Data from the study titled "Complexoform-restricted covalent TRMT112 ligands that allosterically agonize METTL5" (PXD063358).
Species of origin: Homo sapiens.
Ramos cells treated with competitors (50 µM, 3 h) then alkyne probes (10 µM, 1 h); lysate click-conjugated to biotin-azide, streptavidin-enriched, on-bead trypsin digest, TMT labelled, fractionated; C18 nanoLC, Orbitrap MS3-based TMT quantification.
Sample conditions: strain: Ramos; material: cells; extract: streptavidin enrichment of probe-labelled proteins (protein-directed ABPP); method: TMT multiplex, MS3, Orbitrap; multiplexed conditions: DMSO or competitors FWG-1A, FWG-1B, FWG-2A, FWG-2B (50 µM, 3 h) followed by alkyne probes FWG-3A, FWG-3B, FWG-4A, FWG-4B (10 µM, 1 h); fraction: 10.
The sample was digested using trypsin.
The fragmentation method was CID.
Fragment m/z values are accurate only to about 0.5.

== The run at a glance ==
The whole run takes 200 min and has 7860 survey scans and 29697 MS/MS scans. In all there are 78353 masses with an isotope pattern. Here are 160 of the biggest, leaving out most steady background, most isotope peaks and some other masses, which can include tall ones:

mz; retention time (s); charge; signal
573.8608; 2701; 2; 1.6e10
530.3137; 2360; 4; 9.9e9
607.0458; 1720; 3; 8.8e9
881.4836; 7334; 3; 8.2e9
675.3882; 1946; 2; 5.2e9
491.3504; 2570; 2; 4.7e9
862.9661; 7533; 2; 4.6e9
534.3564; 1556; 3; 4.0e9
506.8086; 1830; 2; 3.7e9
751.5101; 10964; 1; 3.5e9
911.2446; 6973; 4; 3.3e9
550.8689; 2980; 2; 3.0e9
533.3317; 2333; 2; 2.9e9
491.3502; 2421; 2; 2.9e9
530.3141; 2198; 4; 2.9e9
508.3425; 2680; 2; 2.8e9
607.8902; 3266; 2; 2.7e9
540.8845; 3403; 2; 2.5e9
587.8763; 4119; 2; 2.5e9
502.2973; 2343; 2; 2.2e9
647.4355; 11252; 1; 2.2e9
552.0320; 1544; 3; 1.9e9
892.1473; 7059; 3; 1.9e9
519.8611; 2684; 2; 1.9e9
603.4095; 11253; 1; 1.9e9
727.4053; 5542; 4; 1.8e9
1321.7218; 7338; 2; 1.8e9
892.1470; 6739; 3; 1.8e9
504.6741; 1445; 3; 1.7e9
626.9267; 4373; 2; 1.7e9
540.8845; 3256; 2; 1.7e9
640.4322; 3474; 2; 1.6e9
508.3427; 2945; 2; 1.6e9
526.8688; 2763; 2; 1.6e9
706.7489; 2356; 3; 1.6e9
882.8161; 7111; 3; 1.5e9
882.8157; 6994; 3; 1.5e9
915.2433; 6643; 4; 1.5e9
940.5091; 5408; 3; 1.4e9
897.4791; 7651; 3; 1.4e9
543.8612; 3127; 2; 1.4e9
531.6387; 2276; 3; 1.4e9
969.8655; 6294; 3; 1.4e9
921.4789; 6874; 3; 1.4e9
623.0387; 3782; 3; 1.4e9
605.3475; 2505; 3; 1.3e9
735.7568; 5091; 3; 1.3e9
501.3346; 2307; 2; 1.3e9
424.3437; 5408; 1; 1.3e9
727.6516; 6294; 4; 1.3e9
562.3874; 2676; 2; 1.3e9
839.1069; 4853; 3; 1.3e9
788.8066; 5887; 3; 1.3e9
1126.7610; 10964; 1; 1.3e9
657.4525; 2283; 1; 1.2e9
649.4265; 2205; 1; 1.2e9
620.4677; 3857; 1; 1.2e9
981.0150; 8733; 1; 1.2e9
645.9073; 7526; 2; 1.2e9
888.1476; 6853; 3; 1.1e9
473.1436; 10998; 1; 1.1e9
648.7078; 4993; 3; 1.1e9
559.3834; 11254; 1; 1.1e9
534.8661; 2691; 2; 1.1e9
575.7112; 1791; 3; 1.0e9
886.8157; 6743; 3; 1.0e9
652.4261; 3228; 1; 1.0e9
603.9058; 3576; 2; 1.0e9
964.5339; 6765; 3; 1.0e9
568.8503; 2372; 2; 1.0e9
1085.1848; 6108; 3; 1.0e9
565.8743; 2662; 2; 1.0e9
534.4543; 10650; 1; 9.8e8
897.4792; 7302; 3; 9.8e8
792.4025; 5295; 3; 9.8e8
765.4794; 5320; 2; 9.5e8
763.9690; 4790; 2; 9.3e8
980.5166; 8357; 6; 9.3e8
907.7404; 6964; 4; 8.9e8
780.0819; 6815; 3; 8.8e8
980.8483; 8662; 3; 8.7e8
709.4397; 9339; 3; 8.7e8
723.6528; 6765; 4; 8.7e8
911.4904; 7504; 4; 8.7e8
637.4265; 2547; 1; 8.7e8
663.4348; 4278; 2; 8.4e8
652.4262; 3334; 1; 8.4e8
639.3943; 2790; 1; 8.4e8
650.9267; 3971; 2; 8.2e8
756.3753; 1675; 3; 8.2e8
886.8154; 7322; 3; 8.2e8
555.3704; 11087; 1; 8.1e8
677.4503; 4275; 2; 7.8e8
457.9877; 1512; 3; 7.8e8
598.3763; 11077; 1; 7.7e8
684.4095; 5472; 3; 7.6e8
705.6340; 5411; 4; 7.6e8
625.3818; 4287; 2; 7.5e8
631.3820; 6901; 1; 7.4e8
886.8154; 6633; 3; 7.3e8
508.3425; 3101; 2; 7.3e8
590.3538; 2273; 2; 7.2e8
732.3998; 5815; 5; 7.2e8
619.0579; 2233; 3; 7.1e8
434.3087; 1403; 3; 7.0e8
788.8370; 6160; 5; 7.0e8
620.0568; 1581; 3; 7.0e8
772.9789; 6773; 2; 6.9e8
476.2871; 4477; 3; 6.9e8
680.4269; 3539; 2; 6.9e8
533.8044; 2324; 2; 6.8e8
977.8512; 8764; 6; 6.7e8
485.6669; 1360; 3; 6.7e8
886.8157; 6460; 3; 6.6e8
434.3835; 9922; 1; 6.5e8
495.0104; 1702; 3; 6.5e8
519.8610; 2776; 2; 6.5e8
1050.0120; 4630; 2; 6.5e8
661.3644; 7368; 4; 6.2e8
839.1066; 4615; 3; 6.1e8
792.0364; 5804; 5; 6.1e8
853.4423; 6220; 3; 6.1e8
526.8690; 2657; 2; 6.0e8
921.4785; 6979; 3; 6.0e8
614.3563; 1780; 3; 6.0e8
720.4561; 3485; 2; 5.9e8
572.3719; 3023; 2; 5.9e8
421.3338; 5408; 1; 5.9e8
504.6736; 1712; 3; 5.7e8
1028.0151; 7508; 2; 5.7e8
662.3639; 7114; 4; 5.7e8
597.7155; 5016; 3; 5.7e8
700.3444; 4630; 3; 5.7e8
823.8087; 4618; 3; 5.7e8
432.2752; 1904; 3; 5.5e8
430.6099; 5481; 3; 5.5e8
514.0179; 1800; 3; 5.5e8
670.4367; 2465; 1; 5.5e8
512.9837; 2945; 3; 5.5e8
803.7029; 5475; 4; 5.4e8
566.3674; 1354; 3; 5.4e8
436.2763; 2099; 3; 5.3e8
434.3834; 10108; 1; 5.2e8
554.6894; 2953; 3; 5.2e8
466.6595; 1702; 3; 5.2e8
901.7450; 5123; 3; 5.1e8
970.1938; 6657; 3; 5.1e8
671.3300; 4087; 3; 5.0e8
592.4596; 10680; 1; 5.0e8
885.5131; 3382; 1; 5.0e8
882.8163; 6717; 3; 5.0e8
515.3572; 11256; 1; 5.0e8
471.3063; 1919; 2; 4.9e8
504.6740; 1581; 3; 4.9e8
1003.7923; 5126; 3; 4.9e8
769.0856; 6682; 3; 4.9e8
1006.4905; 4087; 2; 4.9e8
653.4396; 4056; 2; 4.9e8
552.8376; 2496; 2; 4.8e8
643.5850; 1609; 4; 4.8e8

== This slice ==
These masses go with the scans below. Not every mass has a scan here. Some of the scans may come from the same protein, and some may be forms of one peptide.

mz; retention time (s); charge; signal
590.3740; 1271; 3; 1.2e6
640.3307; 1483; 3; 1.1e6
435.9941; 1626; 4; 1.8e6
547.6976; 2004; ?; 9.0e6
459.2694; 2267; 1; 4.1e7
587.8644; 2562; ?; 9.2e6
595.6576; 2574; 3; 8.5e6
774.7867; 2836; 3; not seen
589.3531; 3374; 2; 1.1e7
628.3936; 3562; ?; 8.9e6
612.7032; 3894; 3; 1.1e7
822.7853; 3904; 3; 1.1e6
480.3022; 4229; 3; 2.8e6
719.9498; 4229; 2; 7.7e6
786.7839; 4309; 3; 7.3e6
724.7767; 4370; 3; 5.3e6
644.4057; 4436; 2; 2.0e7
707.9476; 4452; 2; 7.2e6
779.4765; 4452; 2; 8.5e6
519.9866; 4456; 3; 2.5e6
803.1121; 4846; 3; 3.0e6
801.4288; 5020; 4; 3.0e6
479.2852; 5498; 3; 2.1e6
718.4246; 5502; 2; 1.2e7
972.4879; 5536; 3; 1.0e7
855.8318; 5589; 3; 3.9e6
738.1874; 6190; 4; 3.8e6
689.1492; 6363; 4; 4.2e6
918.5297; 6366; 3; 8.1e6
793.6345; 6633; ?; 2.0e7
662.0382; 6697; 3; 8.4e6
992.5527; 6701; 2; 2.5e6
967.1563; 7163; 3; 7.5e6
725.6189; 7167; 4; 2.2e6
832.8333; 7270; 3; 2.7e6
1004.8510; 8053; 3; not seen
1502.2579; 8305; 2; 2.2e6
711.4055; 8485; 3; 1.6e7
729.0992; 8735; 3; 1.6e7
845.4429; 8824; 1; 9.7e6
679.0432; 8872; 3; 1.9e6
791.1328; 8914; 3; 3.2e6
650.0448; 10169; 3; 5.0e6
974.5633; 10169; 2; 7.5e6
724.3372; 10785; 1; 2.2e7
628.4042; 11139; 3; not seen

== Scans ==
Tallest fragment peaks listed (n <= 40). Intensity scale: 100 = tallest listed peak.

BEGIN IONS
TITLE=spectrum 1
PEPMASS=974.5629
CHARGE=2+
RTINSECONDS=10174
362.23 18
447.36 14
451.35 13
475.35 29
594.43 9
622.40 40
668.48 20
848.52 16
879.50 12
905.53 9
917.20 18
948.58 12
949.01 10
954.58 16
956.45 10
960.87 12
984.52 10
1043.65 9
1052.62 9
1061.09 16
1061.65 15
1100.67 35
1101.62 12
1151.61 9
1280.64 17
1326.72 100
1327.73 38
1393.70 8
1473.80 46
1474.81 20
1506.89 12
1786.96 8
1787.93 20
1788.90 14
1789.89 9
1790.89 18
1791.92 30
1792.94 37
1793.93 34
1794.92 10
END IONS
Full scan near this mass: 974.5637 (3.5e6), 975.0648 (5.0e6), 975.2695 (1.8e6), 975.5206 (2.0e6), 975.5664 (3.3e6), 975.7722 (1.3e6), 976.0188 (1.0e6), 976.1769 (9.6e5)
Leading candidate: [+304.2071]-GIFPEGFVELLGPLR
How sure: 0.99
Assigned peaks: {"1326.72": "y(12)", "1473.80": "y(13)", "622.40": "b(3)", "1327.73": "y(12) iso1", "1100.67": "y(10)", "475.35": "b(2)", "668.48": "y(6)", "1474.81": "y(13) iso1", "362.23": "b(1)", "1280.64": "b(9)", "848.52": "b(5)", "447.36": "a(2)", "1506.89": "b(11)", "879.50": "y(8)-NH3", "1101.62": "y(10) iso1", "1052.62": "b(7)", "594.43": "a(3)", "1043.65": "y(9)", "905.53": "b(6)", "1151.61": "b(8)", "1393.70": "b(10)"}

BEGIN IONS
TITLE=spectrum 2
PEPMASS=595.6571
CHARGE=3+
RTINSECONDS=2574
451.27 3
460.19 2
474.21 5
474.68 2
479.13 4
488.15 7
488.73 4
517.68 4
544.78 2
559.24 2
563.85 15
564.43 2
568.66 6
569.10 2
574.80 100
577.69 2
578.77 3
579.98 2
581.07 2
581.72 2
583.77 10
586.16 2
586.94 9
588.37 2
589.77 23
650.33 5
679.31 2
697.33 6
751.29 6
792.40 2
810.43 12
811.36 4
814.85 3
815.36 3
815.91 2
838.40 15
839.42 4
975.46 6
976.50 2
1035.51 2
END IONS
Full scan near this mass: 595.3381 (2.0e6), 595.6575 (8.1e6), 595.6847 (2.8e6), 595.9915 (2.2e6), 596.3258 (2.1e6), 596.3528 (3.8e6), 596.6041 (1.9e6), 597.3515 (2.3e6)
Leading candidate: [+304.2071]-YQTIHSTGFLASR
How sure: 0.90
Assigned peaks: {"589.77": "prec-H2O 3+", "838.40": "y(8)", "810.43": "b(4)", "488.15": "y(9) 2+", "697.33": "b(3)", "751.29": "y(7)", "975.46": "y(9)", "474.21": "b(5) 2+", "650.33": "y(6)", "517.68": "b(6) 2+", "811.36": "b(4) iso1", "839.42": "y(8) iso1", "679.31": "b(3)-H2O", "792.40": "b(4)-H2O", "976.50": "y(9) iso1"}

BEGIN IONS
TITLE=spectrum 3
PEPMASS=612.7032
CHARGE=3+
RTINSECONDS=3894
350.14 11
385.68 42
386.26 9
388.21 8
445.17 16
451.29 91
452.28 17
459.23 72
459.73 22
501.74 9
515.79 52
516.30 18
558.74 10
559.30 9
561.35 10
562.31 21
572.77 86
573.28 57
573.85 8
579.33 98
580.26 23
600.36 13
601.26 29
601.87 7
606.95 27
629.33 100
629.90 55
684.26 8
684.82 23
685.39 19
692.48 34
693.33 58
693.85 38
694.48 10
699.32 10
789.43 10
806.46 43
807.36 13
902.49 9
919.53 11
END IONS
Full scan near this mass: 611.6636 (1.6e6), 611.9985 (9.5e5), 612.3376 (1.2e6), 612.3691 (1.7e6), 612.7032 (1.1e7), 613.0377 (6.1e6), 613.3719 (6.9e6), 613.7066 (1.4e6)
Leading candidate: [+304.2071]-GTHVAFLNLQK[+304.2071]
How sure: 0.99
Assigned peaks: {"629.33": "b(9) 2+", "579.33": "y(2)", "451.29": "y(1)", "572.77": "b(8) 2+", "459.23": "b(6) 2+", "693.33": "b(10) 2+", "515.79": "b(7) 2+", "806.46": "y(4)", "385.68": "b(5) 2+", "692.48": "y(3)", "606.95": "prec-H2O 3+", "580.26": "y(2) iso1", "562.31": "y(2)-NH3", "452.28": "y(1) iso1", "445.17": "b(2)-H2O", "600.36": "b(3)", "807.36": "y(4) iso1", "350.14": "b(4) 2+", "919.53": "y(5)", "561.35": "y(2)-H2O", "699.32": "b(4)", "789.43": "y(4)-NH3"}

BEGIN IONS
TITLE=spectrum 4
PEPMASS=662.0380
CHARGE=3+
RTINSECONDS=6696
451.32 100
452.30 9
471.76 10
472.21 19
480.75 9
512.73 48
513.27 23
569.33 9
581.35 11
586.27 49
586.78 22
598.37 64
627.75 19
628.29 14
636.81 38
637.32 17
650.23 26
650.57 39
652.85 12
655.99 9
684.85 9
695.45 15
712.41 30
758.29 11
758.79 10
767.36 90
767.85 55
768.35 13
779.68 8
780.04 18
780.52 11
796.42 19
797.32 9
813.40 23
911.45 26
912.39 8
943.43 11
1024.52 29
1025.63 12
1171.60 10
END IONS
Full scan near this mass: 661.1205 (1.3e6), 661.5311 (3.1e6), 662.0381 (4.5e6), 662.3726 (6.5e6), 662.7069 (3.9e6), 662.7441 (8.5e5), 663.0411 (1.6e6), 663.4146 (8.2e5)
Leading candidate: [+304.2071]-YISDQLFTNFK[+304.2071]
How sure: 0.99
Assigned peaks: {"451.32": "y(1)", "767.36": "b(10) 2+", "598.37": "y(2)", "586.27": "b(7) 2+", "512.73": "b(6) 2+", "636.81": "b(8) 2+", "712.41": "y(3)", "1024.52": "b(6)", "911.45": "b(5)", "813.40": "y(4)", "796.42": "y(4)-NH3", "1025.63": "b(6) iso1", "581.35": "b(2)", "471.76": "y(5)-H2O 2+", "1171.60": "b(7)", "480.75": "y(5) 2+", "655.99": "prec-H2O 3+", "452.30": "y(1) iso1", "684.85": "b(9)-H2O 2+", "797.32": "y(4)-NH3 iso1", "912.39": "b(5) iso1"}

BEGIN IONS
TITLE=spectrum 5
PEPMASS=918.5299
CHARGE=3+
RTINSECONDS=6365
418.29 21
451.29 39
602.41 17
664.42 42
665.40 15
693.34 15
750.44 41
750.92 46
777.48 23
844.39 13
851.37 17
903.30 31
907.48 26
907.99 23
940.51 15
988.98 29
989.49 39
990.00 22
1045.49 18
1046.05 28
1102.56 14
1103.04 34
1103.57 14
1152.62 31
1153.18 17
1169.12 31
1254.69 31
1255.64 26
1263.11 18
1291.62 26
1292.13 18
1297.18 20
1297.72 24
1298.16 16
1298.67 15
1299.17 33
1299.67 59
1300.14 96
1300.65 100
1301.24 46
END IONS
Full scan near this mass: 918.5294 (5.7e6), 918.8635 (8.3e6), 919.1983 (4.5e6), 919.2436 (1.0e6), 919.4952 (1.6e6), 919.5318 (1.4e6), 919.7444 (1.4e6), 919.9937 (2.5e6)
Leading candidate: [+304.2071]-LAILQVGNRDDSNLYINVK[+304.2071]
How sure: 0.99
Assigned peaks: {"750.92": "b(11) 2+", "664.42": "y(3)", "989.49": "b(15) 2+", "451.29": "y(1)", "1103.04": "b(17) 2+", "1169.12": "y(18) 2+", "1254.69": "y(8)", "1152.62": "b(18) 2+", "1046.05": "b(16) 2+", "907.48": "b(14) 2+", "1255.64": "y(8) iso1", "777.48": "y(4)", "418.29": "b(1)", "602.41": "b(3)", "851.37": "b(13) 2+", "665.40": "y(3) iso1", "693.34": "b(10) 2+", "940.51": "y(5)"}

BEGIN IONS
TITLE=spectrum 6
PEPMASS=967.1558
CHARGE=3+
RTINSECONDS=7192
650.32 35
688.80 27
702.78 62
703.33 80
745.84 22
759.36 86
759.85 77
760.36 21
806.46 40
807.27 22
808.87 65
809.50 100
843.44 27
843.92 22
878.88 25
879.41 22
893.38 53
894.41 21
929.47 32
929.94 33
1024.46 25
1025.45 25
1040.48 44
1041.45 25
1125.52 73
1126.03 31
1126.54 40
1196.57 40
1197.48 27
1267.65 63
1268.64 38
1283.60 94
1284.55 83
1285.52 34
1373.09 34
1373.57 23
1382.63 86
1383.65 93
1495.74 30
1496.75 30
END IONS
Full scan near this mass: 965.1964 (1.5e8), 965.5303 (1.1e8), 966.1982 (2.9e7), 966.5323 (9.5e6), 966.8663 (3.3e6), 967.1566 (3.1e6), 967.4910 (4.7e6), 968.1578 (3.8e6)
Leading candidate: [+304.2071]-TTPTYGDLNHLVSATMSGVTTC[+57.0215]LR
How sure: 0.99
Assigned peaks: {"1283.60": "y(12)", "1383.65": "y(13) iso1", "759.36": "b(11) 2+", "1382.63": "y(13)", "1284.55": "y(12) iso1", "703.33": "b(10) 2+", "1125.52": "y(10)", "808.87": "b(12) 2+", "1267.65": "b(9)", "893.38": "y(8)", "1040.48": "b(7)", "806.46": "y(7)", "1196.57": "y(11)", "1268.64": "b(9) iso1", "650.32": "y(5)", "1126.03": "b(19) 2+", "1496.75": "y(14) iso1", "1495.74": "y(14)", "1197.48": "y(11) iso1", "843.44": "b(13)-H2O 2+", "878.88": "b(14)-H2O 2+", "1041.45": "b(7) iso1", "1024.46": "y(9)", "807.27": "y(7) iso1", "894.41": "y(8) iso1"}

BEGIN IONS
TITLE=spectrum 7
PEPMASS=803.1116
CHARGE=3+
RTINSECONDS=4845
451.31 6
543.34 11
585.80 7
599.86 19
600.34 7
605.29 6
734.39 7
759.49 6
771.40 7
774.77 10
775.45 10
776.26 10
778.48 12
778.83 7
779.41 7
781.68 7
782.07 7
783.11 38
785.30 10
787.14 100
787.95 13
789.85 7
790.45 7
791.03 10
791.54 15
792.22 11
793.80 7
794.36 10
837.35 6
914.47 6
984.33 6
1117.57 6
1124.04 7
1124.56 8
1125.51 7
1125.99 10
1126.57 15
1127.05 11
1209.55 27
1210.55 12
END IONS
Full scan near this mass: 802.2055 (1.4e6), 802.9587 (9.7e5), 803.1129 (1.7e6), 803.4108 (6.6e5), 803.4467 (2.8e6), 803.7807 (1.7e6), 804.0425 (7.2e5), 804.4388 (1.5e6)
Leading candidate: [+304.2071]-K[+304.2071]FNSLPQYSPVTFDR
How sure: 0.90
Assigned peaks: {"1209.55": "y(10)", "599.86": "b(5) 2+", "1210.55": "y(10) iso1", "543.34": "b(4) 2+", "785.30": "b(8)-H2O 2+ or b(8)-NH3 2+", "794.36": "b(8) 2+", "734.39": "y(6)", "605.29": "y(10) 2+", "837.35": "b(9) 2+", "984.33": "y(8)"}

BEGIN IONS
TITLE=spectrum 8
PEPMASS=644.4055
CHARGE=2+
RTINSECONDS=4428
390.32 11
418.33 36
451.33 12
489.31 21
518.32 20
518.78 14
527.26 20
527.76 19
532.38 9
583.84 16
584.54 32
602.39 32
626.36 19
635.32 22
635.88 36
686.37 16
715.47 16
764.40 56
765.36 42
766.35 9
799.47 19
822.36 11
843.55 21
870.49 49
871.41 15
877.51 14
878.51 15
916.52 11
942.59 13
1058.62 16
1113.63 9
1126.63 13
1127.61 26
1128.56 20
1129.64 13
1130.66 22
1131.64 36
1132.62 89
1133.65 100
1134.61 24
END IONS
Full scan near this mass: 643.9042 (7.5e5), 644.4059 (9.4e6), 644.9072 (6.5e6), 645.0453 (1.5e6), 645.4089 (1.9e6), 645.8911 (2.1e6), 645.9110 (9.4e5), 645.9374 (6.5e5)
Leading candidate: [+304.2071]-LAILQVGNR
How sure: 0.99
Assigned peaks: {"870.49": "y(8)", "418.33": "b(1)", "602.39": "b(3)", "635.32": "prec-H2O 2+", "489.31": "b(2)", "843.55": "b(5)", "799.47": "y(7)", "686.37": "y(6)", "715.47": "b(4)", "871.41": "y(8) iso1", "942.59": "b(6)", "390.32": "a(1)", "1113.63": "b(8)"}

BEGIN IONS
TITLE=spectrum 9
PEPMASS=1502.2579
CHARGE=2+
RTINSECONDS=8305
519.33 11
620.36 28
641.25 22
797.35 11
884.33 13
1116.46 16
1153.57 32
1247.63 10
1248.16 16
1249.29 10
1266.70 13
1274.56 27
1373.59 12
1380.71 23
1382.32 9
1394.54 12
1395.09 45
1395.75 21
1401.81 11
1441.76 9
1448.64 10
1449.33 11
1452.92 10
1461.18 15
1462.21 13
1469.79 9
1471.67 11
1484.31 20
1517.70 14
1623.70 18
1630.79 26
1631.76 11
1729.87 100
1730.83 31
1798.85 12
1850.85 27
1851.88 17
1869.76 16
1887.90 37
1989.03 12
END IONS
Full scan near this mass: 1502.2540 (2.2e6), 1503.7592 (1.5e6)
Leading candidate: [+304.2071]-LTTPTYGDLNHLVSATMSGVTTC[+47.9847]LR
How sure: 0.80
Assigned peaks: {"1729.87": "b(13)", "1887.90": "b(15)", "1153.57": "b(8)", "1730.83": "b(13) iso1", "620.36": "b(3)", "1850.85": "y(17)", "1274.56": "y(12)", "1630.79": "b(12)", "1380.71": "b(10)", "641.25": "y(5)", "1623.70": "y(15)", "1851.88": "y(17) iso1", "1116.46": "y(10)", "1517.70": "b(11)", "884.33": "y(8)", "1266.70": "b(9)", "1798.85": "b(14)-H2O", "1989.03": "b(16)", "1373.59": "y(13)", "519.33": "b(2)", "797.35": "y(7)", "1631.76": "b(12) iso1"}

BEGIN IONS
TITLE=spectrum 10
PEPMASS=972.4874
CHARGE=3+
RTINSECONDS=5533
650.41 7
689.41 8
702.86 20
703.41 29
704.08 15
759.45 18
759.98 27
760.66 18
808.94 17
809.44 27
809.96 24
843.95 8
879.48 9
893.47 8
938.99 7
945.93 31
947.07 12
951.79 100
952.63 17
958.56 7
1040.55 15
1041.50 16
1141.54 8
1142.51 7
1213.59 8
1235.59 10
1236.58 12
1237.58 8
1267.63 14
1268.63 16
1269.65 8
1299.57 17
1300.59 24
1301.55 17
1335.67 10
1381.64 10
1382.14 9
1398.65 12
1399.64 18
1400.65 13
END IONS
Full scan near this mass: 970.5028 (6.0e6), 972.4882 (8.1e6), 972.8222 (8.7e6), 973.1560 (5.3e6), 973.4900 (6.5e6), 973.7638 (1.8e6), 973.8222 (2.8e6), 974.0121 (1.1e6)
Compared with scan 6, this peptide measures about 15.99 Da heavier. Shared peaks include that scan's b(9), b(10) 2+, b(11) 2+, b(12) 2+ and y(8). Moved by the same mass: scan 6's y(10) to 1141.54, y(12) to 1299.57, y(13) to 1398.65.
Leading candidate: [+304.2071]-TTPTYGDLNHLVSATM[+15.9949]SGVTTC[+57.0215]LR
How sure: 0.90
Assigned peaks: {"702.86": "b(10) 2+", "759.45": "b(11) 2+", "1299.57": "y(12)", "808.94": "b(12) 2+", "1040.55": "b(7) or y(9)", "1267.63": "b(9)", "1398.65": "y(13)", "1381.64": "y(13)-NH3", "1141.54": "y(10)", "893.47": "y(8)", "1142.51": "y(10) iso1"}

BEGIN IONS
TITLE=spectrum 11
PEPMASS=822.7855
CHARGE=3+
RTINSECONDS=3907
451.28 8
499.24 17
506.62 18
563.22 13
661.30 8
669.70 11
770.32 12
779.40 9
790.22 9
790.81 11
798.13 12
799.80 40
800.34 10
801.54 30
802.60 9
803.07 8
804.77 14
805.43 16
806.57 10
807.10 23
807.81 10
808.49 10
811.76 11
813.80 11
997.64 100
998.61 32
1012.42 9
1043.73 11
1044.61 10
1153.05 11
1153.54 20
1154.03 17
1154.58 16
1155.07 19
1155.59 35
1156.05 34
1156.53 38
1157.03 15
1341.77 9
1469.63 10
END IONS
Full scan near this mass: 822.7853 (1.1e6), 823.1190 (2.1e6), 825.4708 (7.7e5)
Leading candidate: [+304.2071]-SC[+57.0215]SMNQLSSGIPVPK[+304.2071]PR
How sure: 0.90
Assigned peaks: {"997.64": "y(6)", "998.61": "y(6) iso1", "801.54": "y(4)", "499.24": "y(6) 2+", "770.32": "b(4)", "1469.63": "b(11)", "1012.42": "b(6)", "1341.77": "y(10)", "802.60": "y(4) iso1"}

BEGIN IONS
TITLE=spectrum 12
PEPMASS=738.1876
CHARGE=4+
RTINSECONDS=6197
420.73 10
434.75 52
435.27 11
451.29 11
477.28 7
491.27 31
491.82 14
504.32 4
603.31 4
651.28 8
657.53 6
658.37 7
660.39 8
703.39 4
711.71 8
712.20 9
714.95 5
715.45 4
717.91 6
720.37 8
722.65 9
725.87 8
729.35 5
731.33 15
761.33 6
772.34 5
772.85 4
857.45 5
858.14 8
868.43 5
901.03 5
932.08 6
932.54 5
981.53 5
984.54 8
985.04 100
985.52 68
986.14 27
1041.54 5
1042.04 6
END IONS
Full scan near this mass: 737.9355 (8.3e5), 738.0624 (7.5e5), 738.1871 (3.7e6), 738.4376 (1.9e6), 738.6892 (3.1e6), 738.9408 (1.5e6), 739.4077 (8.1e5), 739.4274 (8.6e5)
Leading candidate: [+304.2071]-AGAVGAHLPASGLDIFGDLK[+304.2071]K[+304.2071]
How sure: 0.99
Assigned peaks: {"985.04": "y(13) 2+", "434.75": "b(7) 2+", "491.27": "b(8) 2+", "731.33": "b(6)", "451.29": "y(1)", "660.39": "b(5)", "761.33": "b(14) 2+", "714.95": "y(7) 2+", "857.45": "y(10) 2+", "981.53": "b(8)", "868.43": "b(7)", "1041.54": "y(14) 2+", "901.03": "y(11) 2+", "603.31": "b(4)", "504.32": "b(3)"}

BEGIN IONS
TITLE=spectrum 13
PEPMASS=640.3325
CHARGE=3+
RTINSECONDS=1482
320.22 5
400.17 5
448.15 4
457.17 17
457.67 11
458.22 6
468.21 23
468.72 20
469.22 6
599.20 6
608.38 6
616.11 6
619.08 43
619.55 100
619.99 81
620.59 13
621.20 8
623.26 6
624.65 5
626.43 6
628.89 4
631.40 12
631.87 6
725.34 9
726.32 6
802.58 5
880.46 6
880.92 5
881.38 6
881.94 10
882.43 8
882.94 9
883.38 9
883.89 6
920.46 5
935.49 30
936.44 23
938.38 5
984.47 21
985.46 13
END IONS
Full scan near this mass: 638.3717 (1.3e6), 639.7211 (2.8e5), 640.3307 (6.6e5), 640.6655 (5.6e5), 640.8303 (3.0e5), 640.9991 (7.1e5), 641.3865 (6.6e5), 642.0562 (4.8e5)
Leading candidate: [+304.2071]-M[+15.9949]M[+15.9949]LSGGAPLSPQTHR
How sure: 0.60
Assigned peaks: {"935.49": "y(8)", "468.21": "y(8) 2+", "984.47": "b(7)", "457.17": "b(6) 2+", "985.46": "b(7) iso1", "725.34": "y(6)", "599.20": "b(2)"}

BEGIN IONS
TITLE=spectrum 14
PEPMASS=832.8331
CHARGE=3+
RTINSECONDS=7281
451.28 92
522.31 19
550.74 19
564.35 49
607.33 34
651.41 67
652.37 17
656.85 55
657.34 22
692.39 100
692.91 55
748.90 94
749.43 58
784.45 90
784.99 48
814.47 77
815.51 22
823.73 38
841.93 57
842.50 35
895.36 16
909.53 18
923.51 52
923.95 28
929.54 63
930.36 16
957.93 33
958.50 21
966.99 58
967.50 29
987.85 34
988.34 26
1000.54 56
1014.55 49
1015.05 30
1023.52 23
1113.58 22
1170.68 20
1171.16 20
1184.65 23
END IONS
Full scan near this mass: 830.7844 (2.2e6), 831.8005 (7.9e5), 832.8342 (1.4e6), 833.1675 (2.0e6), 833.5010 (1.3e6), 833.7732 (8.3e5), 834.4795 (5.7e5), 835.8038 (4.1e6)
Leading candidate: [+304.2071]-K[+304.2071]SEFLVALADYSIK[+304.2071]
How sure: 0.99
Assigned peaks: {"692.39": "b(7) 2+", "748.90": "b(8) 2+", "451.28": "y(1)", "784.45": "b(9) 2+", "814.47": "y(4)", "651.41": "y(3)", "929.54": "y(5)", "966.99": "b(12) 2+", "841.93": "b(10) 2+", "1000.54": "y(6)", "656.85": "b(6) 2+", "923.51": "b(11) 2+", "564.35": "y(2)", "607.33": "b(5) 2+", "1015.05": "b(13)-NH3 2+ or b(13)-H2O 2+", "1023.52": "b(13) 2+", "1184.65": "y(8)", "815.51": "y(4) iso1", "1113.58": "y(7)", "958.50": "b(12)-NH3 2+ or b(12)-H2O 2+", "550.74": "b(4) 2+", "652.37": "y(3) iso1", "930.36": "y(5) iso1"}

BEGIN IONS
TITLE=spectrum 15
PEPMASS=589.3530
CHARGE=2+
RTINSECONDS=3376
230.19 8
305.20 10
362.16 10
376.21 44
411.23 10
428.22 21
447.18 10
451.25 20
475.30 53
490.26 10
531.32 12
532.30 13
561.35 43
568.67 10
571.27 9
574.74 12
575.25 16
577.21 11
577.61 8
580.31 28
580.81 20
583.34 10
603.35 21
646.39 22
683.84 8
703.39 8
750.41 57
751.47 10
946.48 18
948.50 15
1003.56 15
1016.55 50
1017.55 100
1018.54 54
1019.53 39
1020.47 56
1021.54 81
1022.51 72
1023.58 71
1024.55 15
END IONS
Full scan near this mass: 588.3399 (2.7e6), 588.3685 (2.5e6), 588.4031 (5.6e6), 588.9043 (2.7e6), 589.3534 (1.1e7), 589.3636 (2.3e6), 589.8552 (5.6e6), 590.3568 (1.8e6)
Leading candidate: [+304.2071]-GLGNPFLR
How sure: 0.55
Also possible: [+304.2071]-LGGNPLFR (prob. 0.10); [+304.2071]-GLQVLMGR (prob. 0.10)
Assigned peaks under the best match: {"475.30": "b(2)", "580.31": "prec-H2O 2+", "646.39": "y(5) or b(4)", "1003.56": "b(7)", "532.30": "b(3) or y(4)", "447.18": "a(2)", "362.16": "b(1)", "703.39": "y(6)"}

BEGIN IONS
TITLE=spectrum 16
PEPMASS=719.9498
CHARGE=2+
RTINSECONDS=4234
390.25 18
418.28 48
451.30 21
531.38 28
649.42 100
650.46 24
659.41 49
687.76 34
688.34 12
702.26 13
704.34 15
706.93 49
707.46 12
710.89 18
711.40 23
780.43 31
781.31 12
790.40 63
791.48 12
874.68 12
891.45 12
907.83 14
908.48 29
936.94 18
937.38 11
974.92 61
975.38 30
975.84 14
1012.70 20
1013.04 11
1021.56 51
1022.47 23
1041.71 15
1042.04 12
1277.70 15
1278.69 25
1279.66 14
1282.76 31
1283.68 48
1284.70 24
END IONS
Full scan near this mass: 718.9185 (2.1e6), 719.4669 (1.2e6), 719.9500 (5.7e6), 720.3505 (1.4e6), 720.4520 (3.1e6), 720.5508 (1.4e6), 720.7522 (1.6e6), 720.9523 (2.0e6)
Leading candidate: [+304.2071]-IIQMPTK[+304.2071]
How sure: 0.99
Assigned peaks: {"649.42": "y(3)", "790.40": "b(4)", "1021.56": "y(6)", "659.41": "b(3)", "418.28": "b(1)", "780.43": "y(4)", "908.48": "y(5)", "531.38": "b(2)", "650.46": "y(3) iso1", "1022.47": "y(6) iso1", "451.30": "y(1)", "710.89": "prec-H2O 2+", "390.25": "a(1)", "781.31": "y(4) iso1", "891.45": "y(5)-NH3", "791.48": "b(4) iso1"}

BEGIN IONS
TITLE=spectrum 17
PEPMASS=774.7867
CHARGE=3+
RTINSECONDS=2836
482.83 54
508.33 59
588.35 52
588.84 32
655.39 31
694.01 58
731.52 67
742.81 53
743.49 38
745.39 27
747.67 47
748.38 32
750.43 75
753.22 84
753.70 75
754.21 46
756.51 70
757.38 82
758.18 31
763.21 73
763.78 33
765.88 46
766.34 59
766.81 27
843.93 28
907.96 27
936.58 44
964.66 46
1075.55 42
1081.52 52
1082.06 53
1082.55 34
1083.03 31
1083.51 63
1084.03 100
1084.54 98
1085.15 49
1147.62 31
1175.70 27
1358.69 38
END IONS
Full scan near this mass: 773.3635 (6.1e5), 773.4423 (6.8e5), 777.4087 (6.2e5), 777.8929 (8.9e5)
Leading candidate: [+304.2071]-NLK[+304.2071]PNPNWNQGK[+304.2071]
How sure: 0.99
Assigned peaks: {"750.43": "y(4)", "508.33": "y(2)", "694.01": "b(7) 2+", "482.83": "b(3) 2+", "588.35": "b(5) 2+", "964.66": "b(3)", "1358.69": "y(9)", "1147.62": "y(7)", "843.93": "b(9) 2+", "907.96": "b(10) 2+", "1175.70": "b(5)"}

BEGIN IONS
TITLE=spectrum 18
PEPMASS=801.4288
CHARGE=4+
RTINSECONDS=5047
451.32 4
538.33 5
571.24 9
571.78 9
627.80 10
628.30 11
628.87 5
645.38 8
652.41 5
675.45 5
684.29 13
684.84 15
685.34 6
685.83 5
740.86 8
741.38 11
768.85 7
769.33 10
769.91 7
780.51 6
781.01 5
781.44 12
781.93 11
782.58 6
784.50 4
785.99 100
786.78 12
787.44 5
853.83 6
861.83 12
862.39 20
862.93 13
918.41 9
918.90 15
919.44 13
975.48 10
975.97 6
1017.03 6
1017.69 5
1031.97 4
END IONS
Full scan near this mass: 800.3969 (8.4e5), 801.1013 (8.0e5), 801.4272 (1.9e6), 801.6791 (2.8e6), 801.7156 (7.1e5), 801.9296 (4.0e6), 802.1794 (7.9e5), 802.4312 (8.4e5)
Leading candidate: [+304.2071]-IVGAPM[+15.9949]HDLLLWNNATVTTC[+57.0215]HSK[+304.2071]
How sure: 0.90
Assigned peaks: {"862.39": "y(12) 2+", "684.84": "b(10) 2+", "918.90": "y(13) 2+", "919.44": "y(5)-NH3", "741.38": "b(11) 2+", "627.80": "b(9) 2+", "769.33": "y(11) 2+", "571.78": "b(8) 2+", "645.38": "b(4)", "675.45": "y(3)", "538.33": "y(2)", "451.32": "y(1)"}

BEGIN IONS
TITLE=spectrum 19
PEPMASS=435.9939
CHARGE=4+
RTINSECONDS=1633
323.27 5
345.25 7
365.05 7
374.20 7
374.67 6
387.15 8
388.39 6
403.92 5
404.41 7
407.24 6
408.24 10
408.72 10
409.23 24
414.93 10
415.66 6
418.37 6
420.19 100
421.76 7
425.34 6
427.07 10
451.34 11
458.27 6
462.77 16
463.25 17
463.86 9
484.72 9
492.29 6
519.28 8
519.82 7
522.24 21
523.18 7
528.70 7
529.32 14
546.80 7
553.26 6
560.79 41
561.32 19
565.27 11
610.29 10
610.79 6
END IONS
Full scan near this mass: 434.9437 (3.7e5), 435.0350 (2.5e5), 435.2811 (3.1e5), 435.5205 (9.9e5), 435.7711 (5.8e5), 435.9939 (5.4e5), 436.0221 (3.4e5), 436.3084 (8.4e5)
Leading candidate: [+304.2071]-M[+15.9949]LAHPLHVISM[+15.9949]R
How sure: 0.99
Assigned peaks: {"560.79": "b(7) 2+", "409.23": "y(3)", "522.24": "y(4)", "565.27": "b(2)", "610.29": "b(8) 2+", "484.72": "y(8) 2+", "523.18": "y(4) iso1"}

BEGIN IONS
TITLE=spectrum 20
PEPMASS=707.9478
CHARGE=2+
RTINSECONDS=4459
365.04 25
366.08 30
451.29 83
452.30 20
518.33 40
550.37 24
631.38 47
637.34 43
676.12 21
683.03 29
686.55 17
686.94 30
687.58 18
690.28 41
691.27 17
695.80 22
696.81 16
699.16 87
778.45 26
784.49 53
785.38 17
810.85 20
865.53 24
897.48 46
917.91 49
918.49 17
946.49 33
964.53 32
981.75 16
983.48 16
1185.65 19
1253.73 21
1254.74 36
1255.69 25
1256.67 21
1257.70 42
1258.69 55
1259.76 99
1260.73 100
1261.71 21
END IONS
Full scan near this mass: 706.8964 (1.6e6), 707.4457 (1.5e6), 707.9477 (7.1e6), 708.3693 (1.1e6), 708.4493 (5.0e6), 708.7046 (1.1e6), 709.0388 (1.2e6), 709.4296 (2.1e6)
Leading candidate: [+304.2071]-GGVIFSVK[+304.2071]
How sure: 0.99
Assigned peaks: {"699.16": "prec-H2O 2+", "451.29": "y(1)", "784.49": "y(4)", "631.38": "b(4)", "897.48": "y(5)", "637.34": "y(3)", "518.33": "b(3)", "964.53": "b(7)", "778.45": "b(5)", "865.53": "b(6)", "550.37": "y(2)", "452.30": "y(1) iso1", "785.38": "y(4) iso1"}

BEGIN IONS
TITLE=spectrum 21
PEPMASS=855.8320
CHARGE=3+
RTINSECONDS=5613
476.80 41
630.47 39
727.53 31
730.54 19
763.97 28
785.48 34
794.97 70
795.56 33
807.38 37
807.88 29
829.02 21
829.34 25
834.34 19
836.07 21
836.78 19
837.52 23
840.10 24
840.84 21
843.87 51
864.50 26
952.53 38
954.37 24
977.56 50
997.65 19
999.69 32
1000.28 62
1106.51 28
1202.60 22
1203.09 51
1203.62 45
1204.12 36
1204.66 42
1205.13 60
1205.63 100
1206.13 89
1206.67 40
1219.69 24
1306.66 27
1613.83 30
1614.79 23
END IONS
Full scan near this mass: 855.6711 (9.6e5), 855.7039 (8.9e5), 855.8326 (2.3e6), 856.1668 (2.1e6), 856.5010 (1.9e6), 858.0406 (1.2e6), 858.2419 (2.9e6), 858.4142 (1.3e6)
Leading candidate: [+304.2071]-K[+304.2071]QSPPLSLEIYQTLSPR
How sure: 0.90
Assigned peaks: {"794.97": "b(9) 2+", "977.56": "y(8)", "476.80": "b(3) 2+", "630.47": "b(6) 2+", "952.53": "b(3)", "807.38": "y(14) 2+", "1613.83": "y(14)", "1106.51": "y(9)", "1306.66": "y(11)", "864.50": "y(7)", "1219.69": "y(10)", "837.52": "a(2)", "1614.79": "y(14) iso1", "1202.60": "y(10)-NH3", "730.54": "b(8) 2+"}

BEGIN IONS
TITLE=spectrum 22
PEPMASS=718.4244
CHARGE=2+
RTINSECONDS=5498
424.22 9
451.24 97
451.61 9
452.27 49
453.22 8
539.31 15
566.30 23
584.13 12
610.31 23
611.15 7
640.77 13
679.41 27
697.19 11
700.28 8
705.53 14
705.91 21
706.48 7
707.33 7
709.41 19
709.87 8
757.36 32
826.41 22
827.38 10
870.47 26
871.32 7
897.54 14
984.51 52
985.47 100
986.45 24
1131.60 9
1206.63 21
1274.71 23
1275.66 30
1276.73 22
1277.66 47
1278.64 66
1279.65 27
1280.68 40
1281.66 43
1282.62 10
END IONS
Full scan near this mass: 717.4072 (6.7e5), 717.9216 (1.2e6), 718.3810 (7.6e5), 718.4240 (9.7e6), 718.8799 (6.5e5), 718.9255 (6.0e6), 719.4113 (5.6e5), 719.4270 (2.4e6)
Leading candidate: [+304.2071]-FSAFLDK[+304.2071]
How sure: 0.90
Assigned peaks: {"985.47": "b(6)", "451.24": "y(1)", "984.51": "y(6)", "757.36": "b(4)", "679.41": "y(3)", "870.47": "b(5)", "986.45": "b(6) iso1", "610.31": "b(3)", "566.30": "y(2)", "826.41": "y(4)", "709.41": "prec-H2O 2+", "539.31": "b(2)", "897.54": "y(5)", "827.38": "y(4) iso1", "424.22": "a(1)", "611.15": "b(3) iso1", "871.32": "b(5) iso1"}

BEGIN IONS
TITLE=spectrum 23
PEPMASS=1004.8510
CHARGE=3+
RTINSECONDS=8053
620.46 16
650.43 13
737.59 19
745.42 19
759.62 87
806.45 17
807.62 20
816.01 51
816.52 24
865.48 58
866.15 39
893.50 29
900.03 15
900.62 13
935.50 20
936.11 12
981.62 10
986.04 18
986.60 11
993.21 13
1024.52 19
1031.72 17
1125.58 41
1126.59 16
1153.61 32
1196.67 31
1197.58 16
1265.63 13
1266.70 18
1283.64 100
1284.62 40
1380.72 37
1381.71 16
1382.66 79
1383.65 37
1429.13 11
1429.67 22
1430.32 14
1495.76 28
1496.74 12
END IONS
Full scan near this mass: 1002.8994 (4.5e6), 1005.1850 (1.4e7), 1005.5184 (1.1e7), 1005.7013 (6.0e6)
Compared with scan 6, the neutral mass is about 113.09 Da heavier. The peaks in common include scan 6's y(7), y(8), y(9), y(10), y(11), y(12), y(13) and y(14). Shifted by that mass, divided by the ion's charge: scan 6's b(7) to 1153.61 (b(8) here), b(9) to 1380.72 (b(10) here), b(10) 2+ to 759.62 (b(11) 2+ here), b(11) 2+ to 816.01 (b(12) 2+ here), b(12) 2+ to 865.48 (b(13) 2+ here).
Leading candidate: [+304.2071]-LTTPTYGDLNHLVSATMSGVTTC[+57.0215]LR
How sure: 0.99
Assigned peaks: {"1283.64": "y(12)", "759.62": "b(11) 2+", "1382.66": "y(13)", "865.48": "b(13) 2+", "816.01": "b(12) 2+", "1125.58": "y(10)", "1284.62": "y(12) iso1", "1383.65": "y(13) iso1", "1380.72": "b(10)", "1153.61": "b(8)", "1196.67": "y(11)", "893.50": "y(8)", "1495.76": "y(14)", "935.50": "b(15)-H2O 2+", "1024.52": "y(9)", "1266.70": "b(9)", "986.04": "b(16)-H2O 2+", "806.45": "y(7)", "1126.59": "y(10) iso1", "1197.58": "y(11) iso1", "1381.71": "b(10) iso1", "620.46": "b(3)", "900.03": "b(14)-H2O 2+", "650.43": "y(5)", "1265.63": "y(12)-H2O", "1496.74": "y(14) iso1", "981.62": "b(6)"}

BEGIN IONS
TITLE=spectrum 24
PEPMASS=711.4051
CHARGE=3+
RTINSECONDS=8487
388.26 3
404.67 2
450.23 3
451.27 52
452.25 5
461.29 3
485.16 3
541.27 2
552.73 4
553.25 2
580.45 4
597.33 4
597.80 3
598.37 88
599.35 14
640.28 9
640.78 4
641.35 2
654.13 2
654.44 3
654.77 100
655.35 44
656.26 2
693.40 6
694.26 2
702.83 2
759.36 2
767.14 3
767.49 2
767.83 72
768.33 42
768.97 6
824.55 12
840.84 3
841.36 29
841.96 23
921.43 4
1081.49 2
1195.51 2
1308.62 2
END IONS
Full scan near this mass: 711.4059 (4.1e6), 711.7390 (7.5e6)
Leading candidate: [+304.2071]-GYDAPLC[+57.0215]NLLLFK[+304.2071]
How sure: 0.99
Assigned peaks: {"654.77": "b(9) 2+", "598.37": "y(2)", "767.83": "b(11) 2+", "451.27": "y(1)", "841.36": "b(12) 2+", "599.35": "y(2) iso1", "824.55": "y(4)", "640.28": "b(3)", "597.33": "y(7)-H2O 2+", "580.45": "y(2)-H2O", "921.43": "b(6)", "461.29": "b(6) 2+", "1195.51": "b(8)", "1081.49": "b(7)", "1308.62": "b(9)"}

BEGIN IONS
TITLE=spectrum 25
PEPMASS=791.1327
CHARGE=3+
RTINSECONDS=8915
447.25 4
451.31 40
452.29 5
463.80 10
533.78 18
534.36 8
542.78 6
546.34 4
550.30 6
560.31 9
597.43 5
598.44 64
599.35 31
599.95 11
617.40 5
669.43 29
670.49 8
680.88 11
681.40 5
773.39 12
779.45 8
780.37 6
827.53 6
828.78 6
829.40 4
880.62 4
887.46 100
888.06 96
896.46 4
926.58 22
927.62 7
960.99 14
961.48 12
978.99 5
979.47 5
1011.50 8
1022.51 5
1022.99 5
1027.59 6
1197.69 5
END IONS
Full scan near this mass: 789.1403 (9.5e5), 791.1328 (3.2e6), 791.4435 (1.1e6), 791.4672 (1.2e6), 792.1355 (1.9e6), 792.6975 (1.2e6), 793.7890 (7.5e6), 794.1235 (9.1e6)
Leading candidate: [+304.2071]-AALGPLVTGLYDVQAFK[+304.2071]
How sure: 0.99
Assigned peaks: {"887.46": "b(15) 2+", "598.44": "y(2)", "451.31": "y(1)", "669.43": "y(3)", "926.58": "b(7)", "533.78": "b(9)-H2O 2+", "960.99": "b(16) 2+", "773.39": "y(11) 2+", "680.88": "b(11) 2+", "463.80": "b(7) 2+", "560.31": "b(3)", "670.49": "y(3) iso1", "1011.50": "y(6)", "927.62": "b(7) iso1", "827.53": "b(6)", "542.78": "b(9) 2+", "1027.59": "b(8)", "1197.69": "b(10)", "617.40": "b(4)", "452.29": "y(1) iso1", "896.46": "y(5)", "829.40": "y(12) 2+", "447.25": "b(2)"}

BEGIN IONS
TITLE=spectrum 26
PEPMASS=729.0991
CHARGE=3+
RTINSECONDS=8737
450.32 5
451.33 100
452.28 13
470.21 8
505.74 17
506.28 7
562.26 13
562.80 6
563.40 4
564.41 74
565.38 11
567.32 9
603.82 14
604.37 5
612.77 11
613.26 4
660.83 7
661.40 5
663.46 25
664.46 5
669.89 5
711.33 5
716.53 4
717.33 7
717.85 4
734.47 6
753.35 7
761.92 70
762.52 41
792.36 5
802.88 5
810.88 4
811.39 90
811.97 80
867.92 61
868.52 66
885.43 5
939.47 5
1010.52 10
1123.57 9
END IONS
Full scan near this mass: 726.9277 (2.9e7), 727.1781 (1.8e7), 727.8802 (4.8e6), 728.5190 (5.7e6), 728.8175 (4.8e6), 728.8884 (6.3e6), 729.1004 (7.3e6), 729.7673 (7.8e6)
Leading candidate: [+304.2071]-FDPQFALTNIAVLK[+304.2071]
How sure: 0.99
Assigned peaks: {"451.33": "y(1)", "811.39": "b(12) 2+", "564.41": "y(2)", "761.92": "b(11) 2+ or y(11) 2+", "867.92": "b(13) 2+ or y(13) 2+", "663.46": "y(3)", "505.74": "b(6) 2+", "603.82": "b(8)-H2O 2+", "562.26": "b(7) 2+", "565.38": "y(2) iso1", "612.77": "b(8) 2+", "1010.52": "b(6)", "567.32": "b(2)", "1123.57": "b(7)", "470.21": "b(5) 2+", "660.83": "b(9)-H2O 2+", "734.47": "y(4)", "669.89": "b(9) 2+", "939.47": "b(5)", "792.36": "b(4)", "716.53": "y(4)-H2O"}

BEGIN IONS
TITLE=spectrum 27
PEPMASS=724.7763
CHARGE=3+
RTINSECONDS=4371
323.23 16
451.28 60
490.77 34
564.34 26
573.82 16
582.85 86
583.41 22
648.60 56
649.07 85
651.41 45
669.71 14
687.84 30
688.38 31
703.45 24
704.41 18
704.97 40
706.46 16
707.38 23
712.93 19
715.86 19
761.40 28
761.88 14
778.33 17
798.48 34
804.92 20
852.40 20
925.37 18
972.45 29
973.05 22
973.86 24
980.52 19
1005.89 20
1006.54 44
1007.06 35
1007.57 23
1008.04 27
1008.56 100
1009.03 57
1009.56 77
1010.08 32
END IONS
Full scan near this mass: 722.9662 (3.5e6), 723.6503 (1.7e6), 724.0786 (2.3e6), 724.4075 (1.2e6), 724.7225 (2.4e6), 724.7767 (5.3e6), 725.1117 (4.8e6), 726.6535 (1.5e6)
Leading candidate: [+304.2071]-K[+304.2071]ENPSPLFSIK[+304.2071]
How sure: 0.99
Assigned peaks: {"1008.56": "y(6)", "582.85": "b(5) 2+", "451.28": "y(1)", "651.41": "y(3)", "490.77": "b(3) 2+", "798.48": "y(4)", "688.38": "b(7) 2+", "761.40": "b(8) 2+", "564.34": "y(2)", "804.92": "b(9) 2+", "980.52": "b(3)", "573.82": "b(5)-H2O 2+"}

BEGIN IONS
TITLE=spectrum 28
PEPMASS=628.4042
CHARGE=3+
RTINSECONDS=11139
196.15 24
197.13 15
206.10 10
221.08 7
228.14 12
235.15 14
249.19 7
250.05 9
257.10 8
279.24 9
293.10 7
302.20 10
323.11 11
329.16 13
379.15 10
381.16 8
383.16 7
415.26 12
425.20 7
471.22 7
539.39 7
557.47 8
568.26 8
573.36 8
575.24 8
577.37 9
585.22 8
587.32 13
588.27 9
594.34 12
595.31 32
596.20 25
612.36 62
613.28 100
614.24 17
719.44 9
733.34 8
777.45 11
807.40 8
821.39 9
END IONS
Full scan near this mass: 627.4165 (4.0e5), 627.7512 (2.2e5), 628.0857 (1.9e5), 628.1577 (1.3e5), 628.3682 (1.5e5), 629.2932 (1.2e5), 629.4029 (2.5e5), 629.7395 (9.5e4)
Leading candidate: unidentified

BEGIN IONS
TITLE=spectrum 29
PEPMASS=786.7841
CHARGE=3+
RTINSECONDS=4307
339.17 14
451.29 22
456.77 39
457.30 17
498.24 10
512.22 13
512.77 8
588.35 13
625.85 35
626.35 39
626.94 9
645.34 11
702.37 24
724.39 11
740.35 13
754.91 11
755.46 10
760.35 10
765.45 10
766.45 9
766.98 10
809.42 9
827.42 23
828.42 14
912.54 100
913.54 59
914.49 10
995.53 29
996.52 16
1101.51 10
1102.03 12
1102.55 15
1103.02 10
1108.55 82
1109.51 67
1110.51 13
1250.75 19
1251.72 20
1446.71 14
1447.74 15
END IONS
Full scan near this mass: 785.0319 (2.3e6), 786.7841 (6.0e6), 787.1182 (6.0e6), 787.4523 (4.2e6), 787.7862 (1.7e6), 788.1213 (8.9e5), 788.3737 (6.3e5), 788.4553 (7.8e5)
Leading candidate: [+304.2071]-QGSYSPALPLQPLGGHK[+304.2071]
How sure: 0.99
Assigned peaks: {"912.54": "y(6)", "1108.55": "b(8)", "1109.51": "b(8) iso1", "913.54": "y(6) iso1", "626.35": "y(9) 2+", "456.77": "y(6) 2+", "995.53": "b(7)", "702.37": "y(4)", "827.42": "b(5)", "451.29": "y(1)", "1250.75": "y(9)", "996.52": "b(7) iso1", "1447.74": "b(11) iso1", "828.42": "b(5) iso1", "1446.71": "b(11)", "740.35": "b(4)", "588.35": "y(2)", "724.39": "b(11) 2+", "645.34": "y(3)", "498.24": "b(7) 2+", "809.42": "b(5)-H2O"}

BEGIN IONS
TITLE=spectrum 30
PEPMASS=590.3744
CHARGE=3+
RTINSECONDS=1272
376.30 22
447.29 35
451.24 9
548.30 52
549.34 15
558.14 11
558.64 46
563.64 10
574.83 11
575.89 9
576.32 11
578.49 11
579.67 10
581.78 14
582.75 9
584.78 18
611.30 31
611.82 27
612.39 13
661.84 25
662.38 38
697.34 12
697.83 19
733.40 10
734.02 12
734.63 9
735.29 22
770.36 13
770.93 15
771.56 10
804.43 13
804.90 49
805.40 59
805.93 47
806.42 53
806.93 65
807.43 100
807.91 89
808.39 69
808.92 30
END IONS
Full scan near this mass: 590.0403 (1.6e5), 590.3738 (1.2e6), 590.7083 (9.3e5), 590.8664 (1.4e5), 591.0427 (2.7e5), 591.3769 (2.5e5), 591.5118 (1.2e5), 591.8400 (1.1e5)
Leading candidate: [+304.2071]-AAPGSTK[+304.2071]PK[+304.2071]
How sure: 0.98
Assigned peaks: {"548.30": "y(2)", "662.38": "y(7) 2+", "447.29": "b(2)", "611.30": "b(7) 2+", "376.30": "b(1)", "697.83": "y(8) 2+", "549.34": "y(2) iso1", "451.24": "y(1)"}

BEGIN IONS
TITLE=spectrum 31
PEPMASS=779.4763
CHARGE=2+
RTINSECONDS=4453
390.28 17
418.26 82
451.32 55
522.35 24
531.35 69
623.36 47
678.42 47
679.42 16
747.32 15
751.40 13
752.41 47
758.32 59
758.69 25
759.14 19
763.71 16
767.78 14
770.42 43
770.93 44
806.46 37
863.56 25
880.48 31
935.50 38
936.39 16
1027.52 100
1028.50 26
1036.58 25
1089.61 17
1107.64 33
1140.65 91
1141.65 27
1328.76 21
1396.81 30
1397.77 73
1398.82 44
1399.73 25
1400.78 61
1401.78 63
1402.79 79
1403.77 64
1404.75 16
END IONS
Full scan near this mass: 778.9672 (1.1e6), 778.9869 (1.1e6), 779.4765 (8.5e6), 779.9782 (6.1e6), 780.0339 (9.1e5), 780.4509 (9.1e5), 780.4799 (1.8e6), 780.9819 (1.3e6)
Leading candidate: [+304.2071]-LLFLGSDGK[+304.2071]
How sure: 0.98
Assigned peaks: {"1027.52": "y(7)", "1140.65": "y(8)", "418.26": "b(1)", "531.35": "b(2)", "451.32": "y(1)", "678.42": "b(3)", "623.36": "y(3)", "770.93": "prec-H2O 2+", "935.50": "b(6)", "1107.64": "b(8)", "880.48": "y(6)", "1141.65": "y(8) iso1", "1028.50": "y(7) iso1", "390.28": "a(1)", "1089.61": "b(8)-H2O", "936.39": "b(6) iso1", "679.42": "b(3) iso1"}

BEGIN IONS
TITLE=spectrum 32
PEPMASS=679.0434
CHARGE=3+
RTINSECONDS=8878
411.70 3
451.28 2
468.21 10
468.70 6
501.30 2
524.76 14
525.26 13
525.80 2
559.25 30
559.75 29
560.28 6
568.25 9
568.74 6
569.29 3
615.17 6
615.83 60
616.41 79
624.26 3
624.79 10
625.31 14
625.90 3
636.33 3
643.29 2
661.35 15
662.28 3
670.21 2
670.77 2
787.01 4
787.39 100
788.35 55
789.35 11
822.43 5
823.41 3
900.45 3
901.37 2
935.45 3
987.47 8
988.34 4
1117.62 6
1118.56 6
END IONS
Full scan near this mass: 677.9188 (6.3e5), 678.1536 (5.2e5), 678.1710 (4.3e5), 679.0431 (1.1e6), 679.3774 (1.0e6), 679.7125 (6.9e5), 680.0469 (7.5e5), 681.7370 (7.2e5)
Leading candidate: [+304.2071]-SPFWILSIPSEDIAR
How sure: 0.90
Assigned peaks: {"787.39": "y(7)", "615.83": "b(8)-H2O 2+", "788.35": "y(7) iso1", "559.25": "b(7)-H2O 2+", "524.76": "b(6) 2+", "625.31": "b(8) 2+", "468.21": "b(5) 2+", "568.25": "b(7) 2+", "987.47": "y(9)", "1117.62": "b(7)-H2O", "988.34": "y(9) iso1", "900.45": "y(8)", "636.33": "b(3)", "935.45": "b(5)", "901.37": "y(8) iso1"}

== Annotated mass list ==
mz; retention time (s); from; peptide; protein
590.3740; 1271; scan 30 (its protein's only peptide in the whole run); [+304.2071]-AAPGSTK[+304.2071]PK[+304.2071]; SCAF1 (rests on one peptide)
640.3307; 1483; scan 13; [+304.2071]-M[+15.9949]M[+15.9949]LSGGAPLSPQTHR (uncertain); ACSL4, if the peptide is right
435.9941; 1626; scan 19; [+304.2071]-M[+15.9949]LAHPLHVISM[+15.9949]R; MTCH1
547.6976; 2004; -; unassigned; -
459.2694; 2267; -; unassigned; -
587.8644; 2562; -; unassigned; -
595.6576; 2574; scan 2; [+304.2071]-YQTIHSTGFLASR; C15orf39
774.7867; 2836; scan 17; [+304.2071]-NLK[+304.2071]PNPNWNQGK[+304.2071]; BCOR
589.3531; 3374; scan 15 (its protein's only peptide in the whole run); [+304.2071]-GLGNPFLR (uncertain); TULP2, if the peptide is right (rests on one peptide)
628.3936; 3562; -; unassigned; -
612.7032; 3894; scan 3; [+304.2071]-GTHVAFLNLQK[+304.2071]; TBC1D31
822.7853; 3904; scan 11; [+304.2071]-SC[+57.0215]SMNQLSSGIPVPK[+304.2071]PR; STIM2
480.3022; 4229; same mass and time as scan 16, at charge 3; [+304.2071]-IIQMPTK[+304.2071]; TBC1D31
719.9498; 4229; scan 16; [+304.2071]-IIQMPTK[+304.2071]; TBC1D31
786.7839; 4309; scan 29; [+304.2071]-QGSYSPALPLQPLGGHK[+304.2071]; C15orf39
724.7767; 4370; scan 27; [+304.2071]-K[+304.2071]ENPSPLFSIK[+304.2071]; PHRF1
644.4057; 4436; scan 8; [+304.2071]-LAILQVGNR; MTHFD1
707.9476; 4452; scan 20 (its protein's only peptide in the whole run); [+304.2071]-GGVIFSVK[+304.2071]; ESF1 (rests on one peptide)
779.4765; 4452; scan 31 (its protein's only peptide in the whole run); [+304.2071]-LLFLGSDGK[+304.2071]; SMG1 (rests on one peptide)
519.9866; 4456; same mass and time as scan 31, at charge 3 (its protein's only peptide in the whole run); [+304.2071]-LLFLGSDGK[+304.2071]; SMG1 (rests on one peptide)
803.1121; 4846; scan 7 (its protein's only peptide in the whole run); [+304.2071]-K[+304.2071]FNSLPQYSPVTFDR; BBX (rests on one peptide)
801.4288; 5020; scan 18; [+304.2071]-IVGAPM[+15.9949]HDLLLWNNATVTTC[+57.0215]HSK[+304.2071]; MTHFD1
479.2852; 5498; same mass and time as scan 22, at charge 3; [+304.2071]-FSAFLDK[+304.2071]; ALG13
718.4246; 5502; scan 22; [+304.2071]-FSAFLDK[+304.2071]; ALG13
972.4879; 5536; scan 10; [+304.2071]-TTPTYGDLNHLVSATM[+15.9949]SGVTTC[+57.0215]LR; TUBB (or a close relative)
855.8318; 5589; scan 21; [+304.2071]-K[+304.2071]QSPPLSLEIYQTLSPR; STIM2
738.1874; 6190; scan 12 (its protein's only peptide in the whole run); [+304.2071]-AGAVGAHLPASGLDIFGDLK[+304.2071]K[+304.2071]; SEC11C (rests on one peptide)
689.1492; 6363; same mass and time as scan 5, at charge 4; [+304.2071]-LAILQVGNRDDSNLYINVK[+304.2071]; MTHFD1
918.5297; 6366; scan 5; [+304.2071]-LAILQVGNRDDSNLYINVK[+304.2071]; MTHFD1
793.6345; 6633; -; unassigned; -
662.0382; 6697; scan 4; [+304.2071]-YISDQLFTNFK[+304.2071]; DNMBP
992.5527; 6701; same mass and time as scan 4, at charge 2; [+304.2071]-YISDQLFTNFK[+304.2071]; DNMBP
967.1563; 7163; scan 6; [+304.2071]-TTPTYGDLNHLVSATMSGVTTC[+57.0215]LR; TUBB (or a close relative)
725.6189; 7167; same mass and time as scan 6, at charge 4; [+304.2071]-TTPTYGDLNHLVSATMSGVTTC[+57.0215]LR; TUBB (or a close relative)
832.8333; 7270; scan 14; [+304.2071]-K[+304.2071]SEFLVALADYSIK[+304.2071]; TBC1D31
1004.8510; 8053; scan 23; [+304.2071]-LTTPTYGDLNHLVSATMSGVTTC[+57.0215]LR; TUBB (or a close relative)
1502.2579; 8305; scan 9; [+304.2071]-LTTPTYGDLNHLVSATMSGVTTC[+47.9847]LR (uncertain); TUBB (or a close relative), if the peptide is right
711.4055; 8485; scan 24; [+304.2071]-GYDAPLC[+57.0215]NLLLFK[+304.2071]; ACSL4
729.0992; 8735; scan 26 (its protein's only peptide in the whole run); [+304.2071]-FDPQFALTNIAVLK[+304.2071]; HLA-DQA1 (rests on one peptide)
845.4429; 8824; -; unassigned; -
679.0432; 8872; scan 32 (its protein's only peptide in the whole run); [+304.2071]-SPFWILSIPSEDIAR; TRMT11 (rests on one peptide)
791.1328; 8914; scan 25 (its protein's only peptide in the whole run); [+304.2071]-AALGPLVTGLYDVQAFK[+304.2071]; UMPS (rests on one peptide)
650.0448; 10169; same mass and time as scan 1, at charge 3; [+304.2071]-GIFPEGFVELLGPLR; DNMBP
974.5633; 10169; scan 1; [+304.2071]-GIFPEGFVELLGPLR; DNMBP
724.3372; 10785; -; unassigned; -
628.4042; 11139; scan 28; unassigned; -

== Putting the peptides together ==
- Scans 1 and 4: 2 peptides of Dynamin-binding protein (DNMBP, Q6XZF7). These scans cover residues 192-206 and 1086-1096 of its 1577 residues.
- Scans 2 and 29: 2 peptides of Uncharacterized protein C15orf39 (C15orf39, Q6ZRI6). These scans cover residues 217-229 and 295-311 of its 1047 residues.
- Scans 3, 14 and 16: 3 peptides of TBC1 domain family member 31 (TBC1D31, Q96DN5). These scans cover residues 96-109, 251-257 and 454-464 of its 1066 residues.
- Scans 5, 8 and 18: 3 peptides of C-1-tetrahydrofolate synthase, cytoplasmic (MTHFD1, P11586). These scans cover residues 38-56 and 176-198 of its 935 residues.
- Scans 6, 10 and 23: 2 peptides of Tubulin beta chain (TUBB, P07437). These scans cover residues 217-241 of its 444 residues. Each could also come from a close relative. Scan 9 may belong here too.
- Scans 11 and 21: 2 peptides of Stromal interaction molecule 2 (STIM2, Q9P246). These scans cover residues 607-623 and 678-694 of its 746 residues.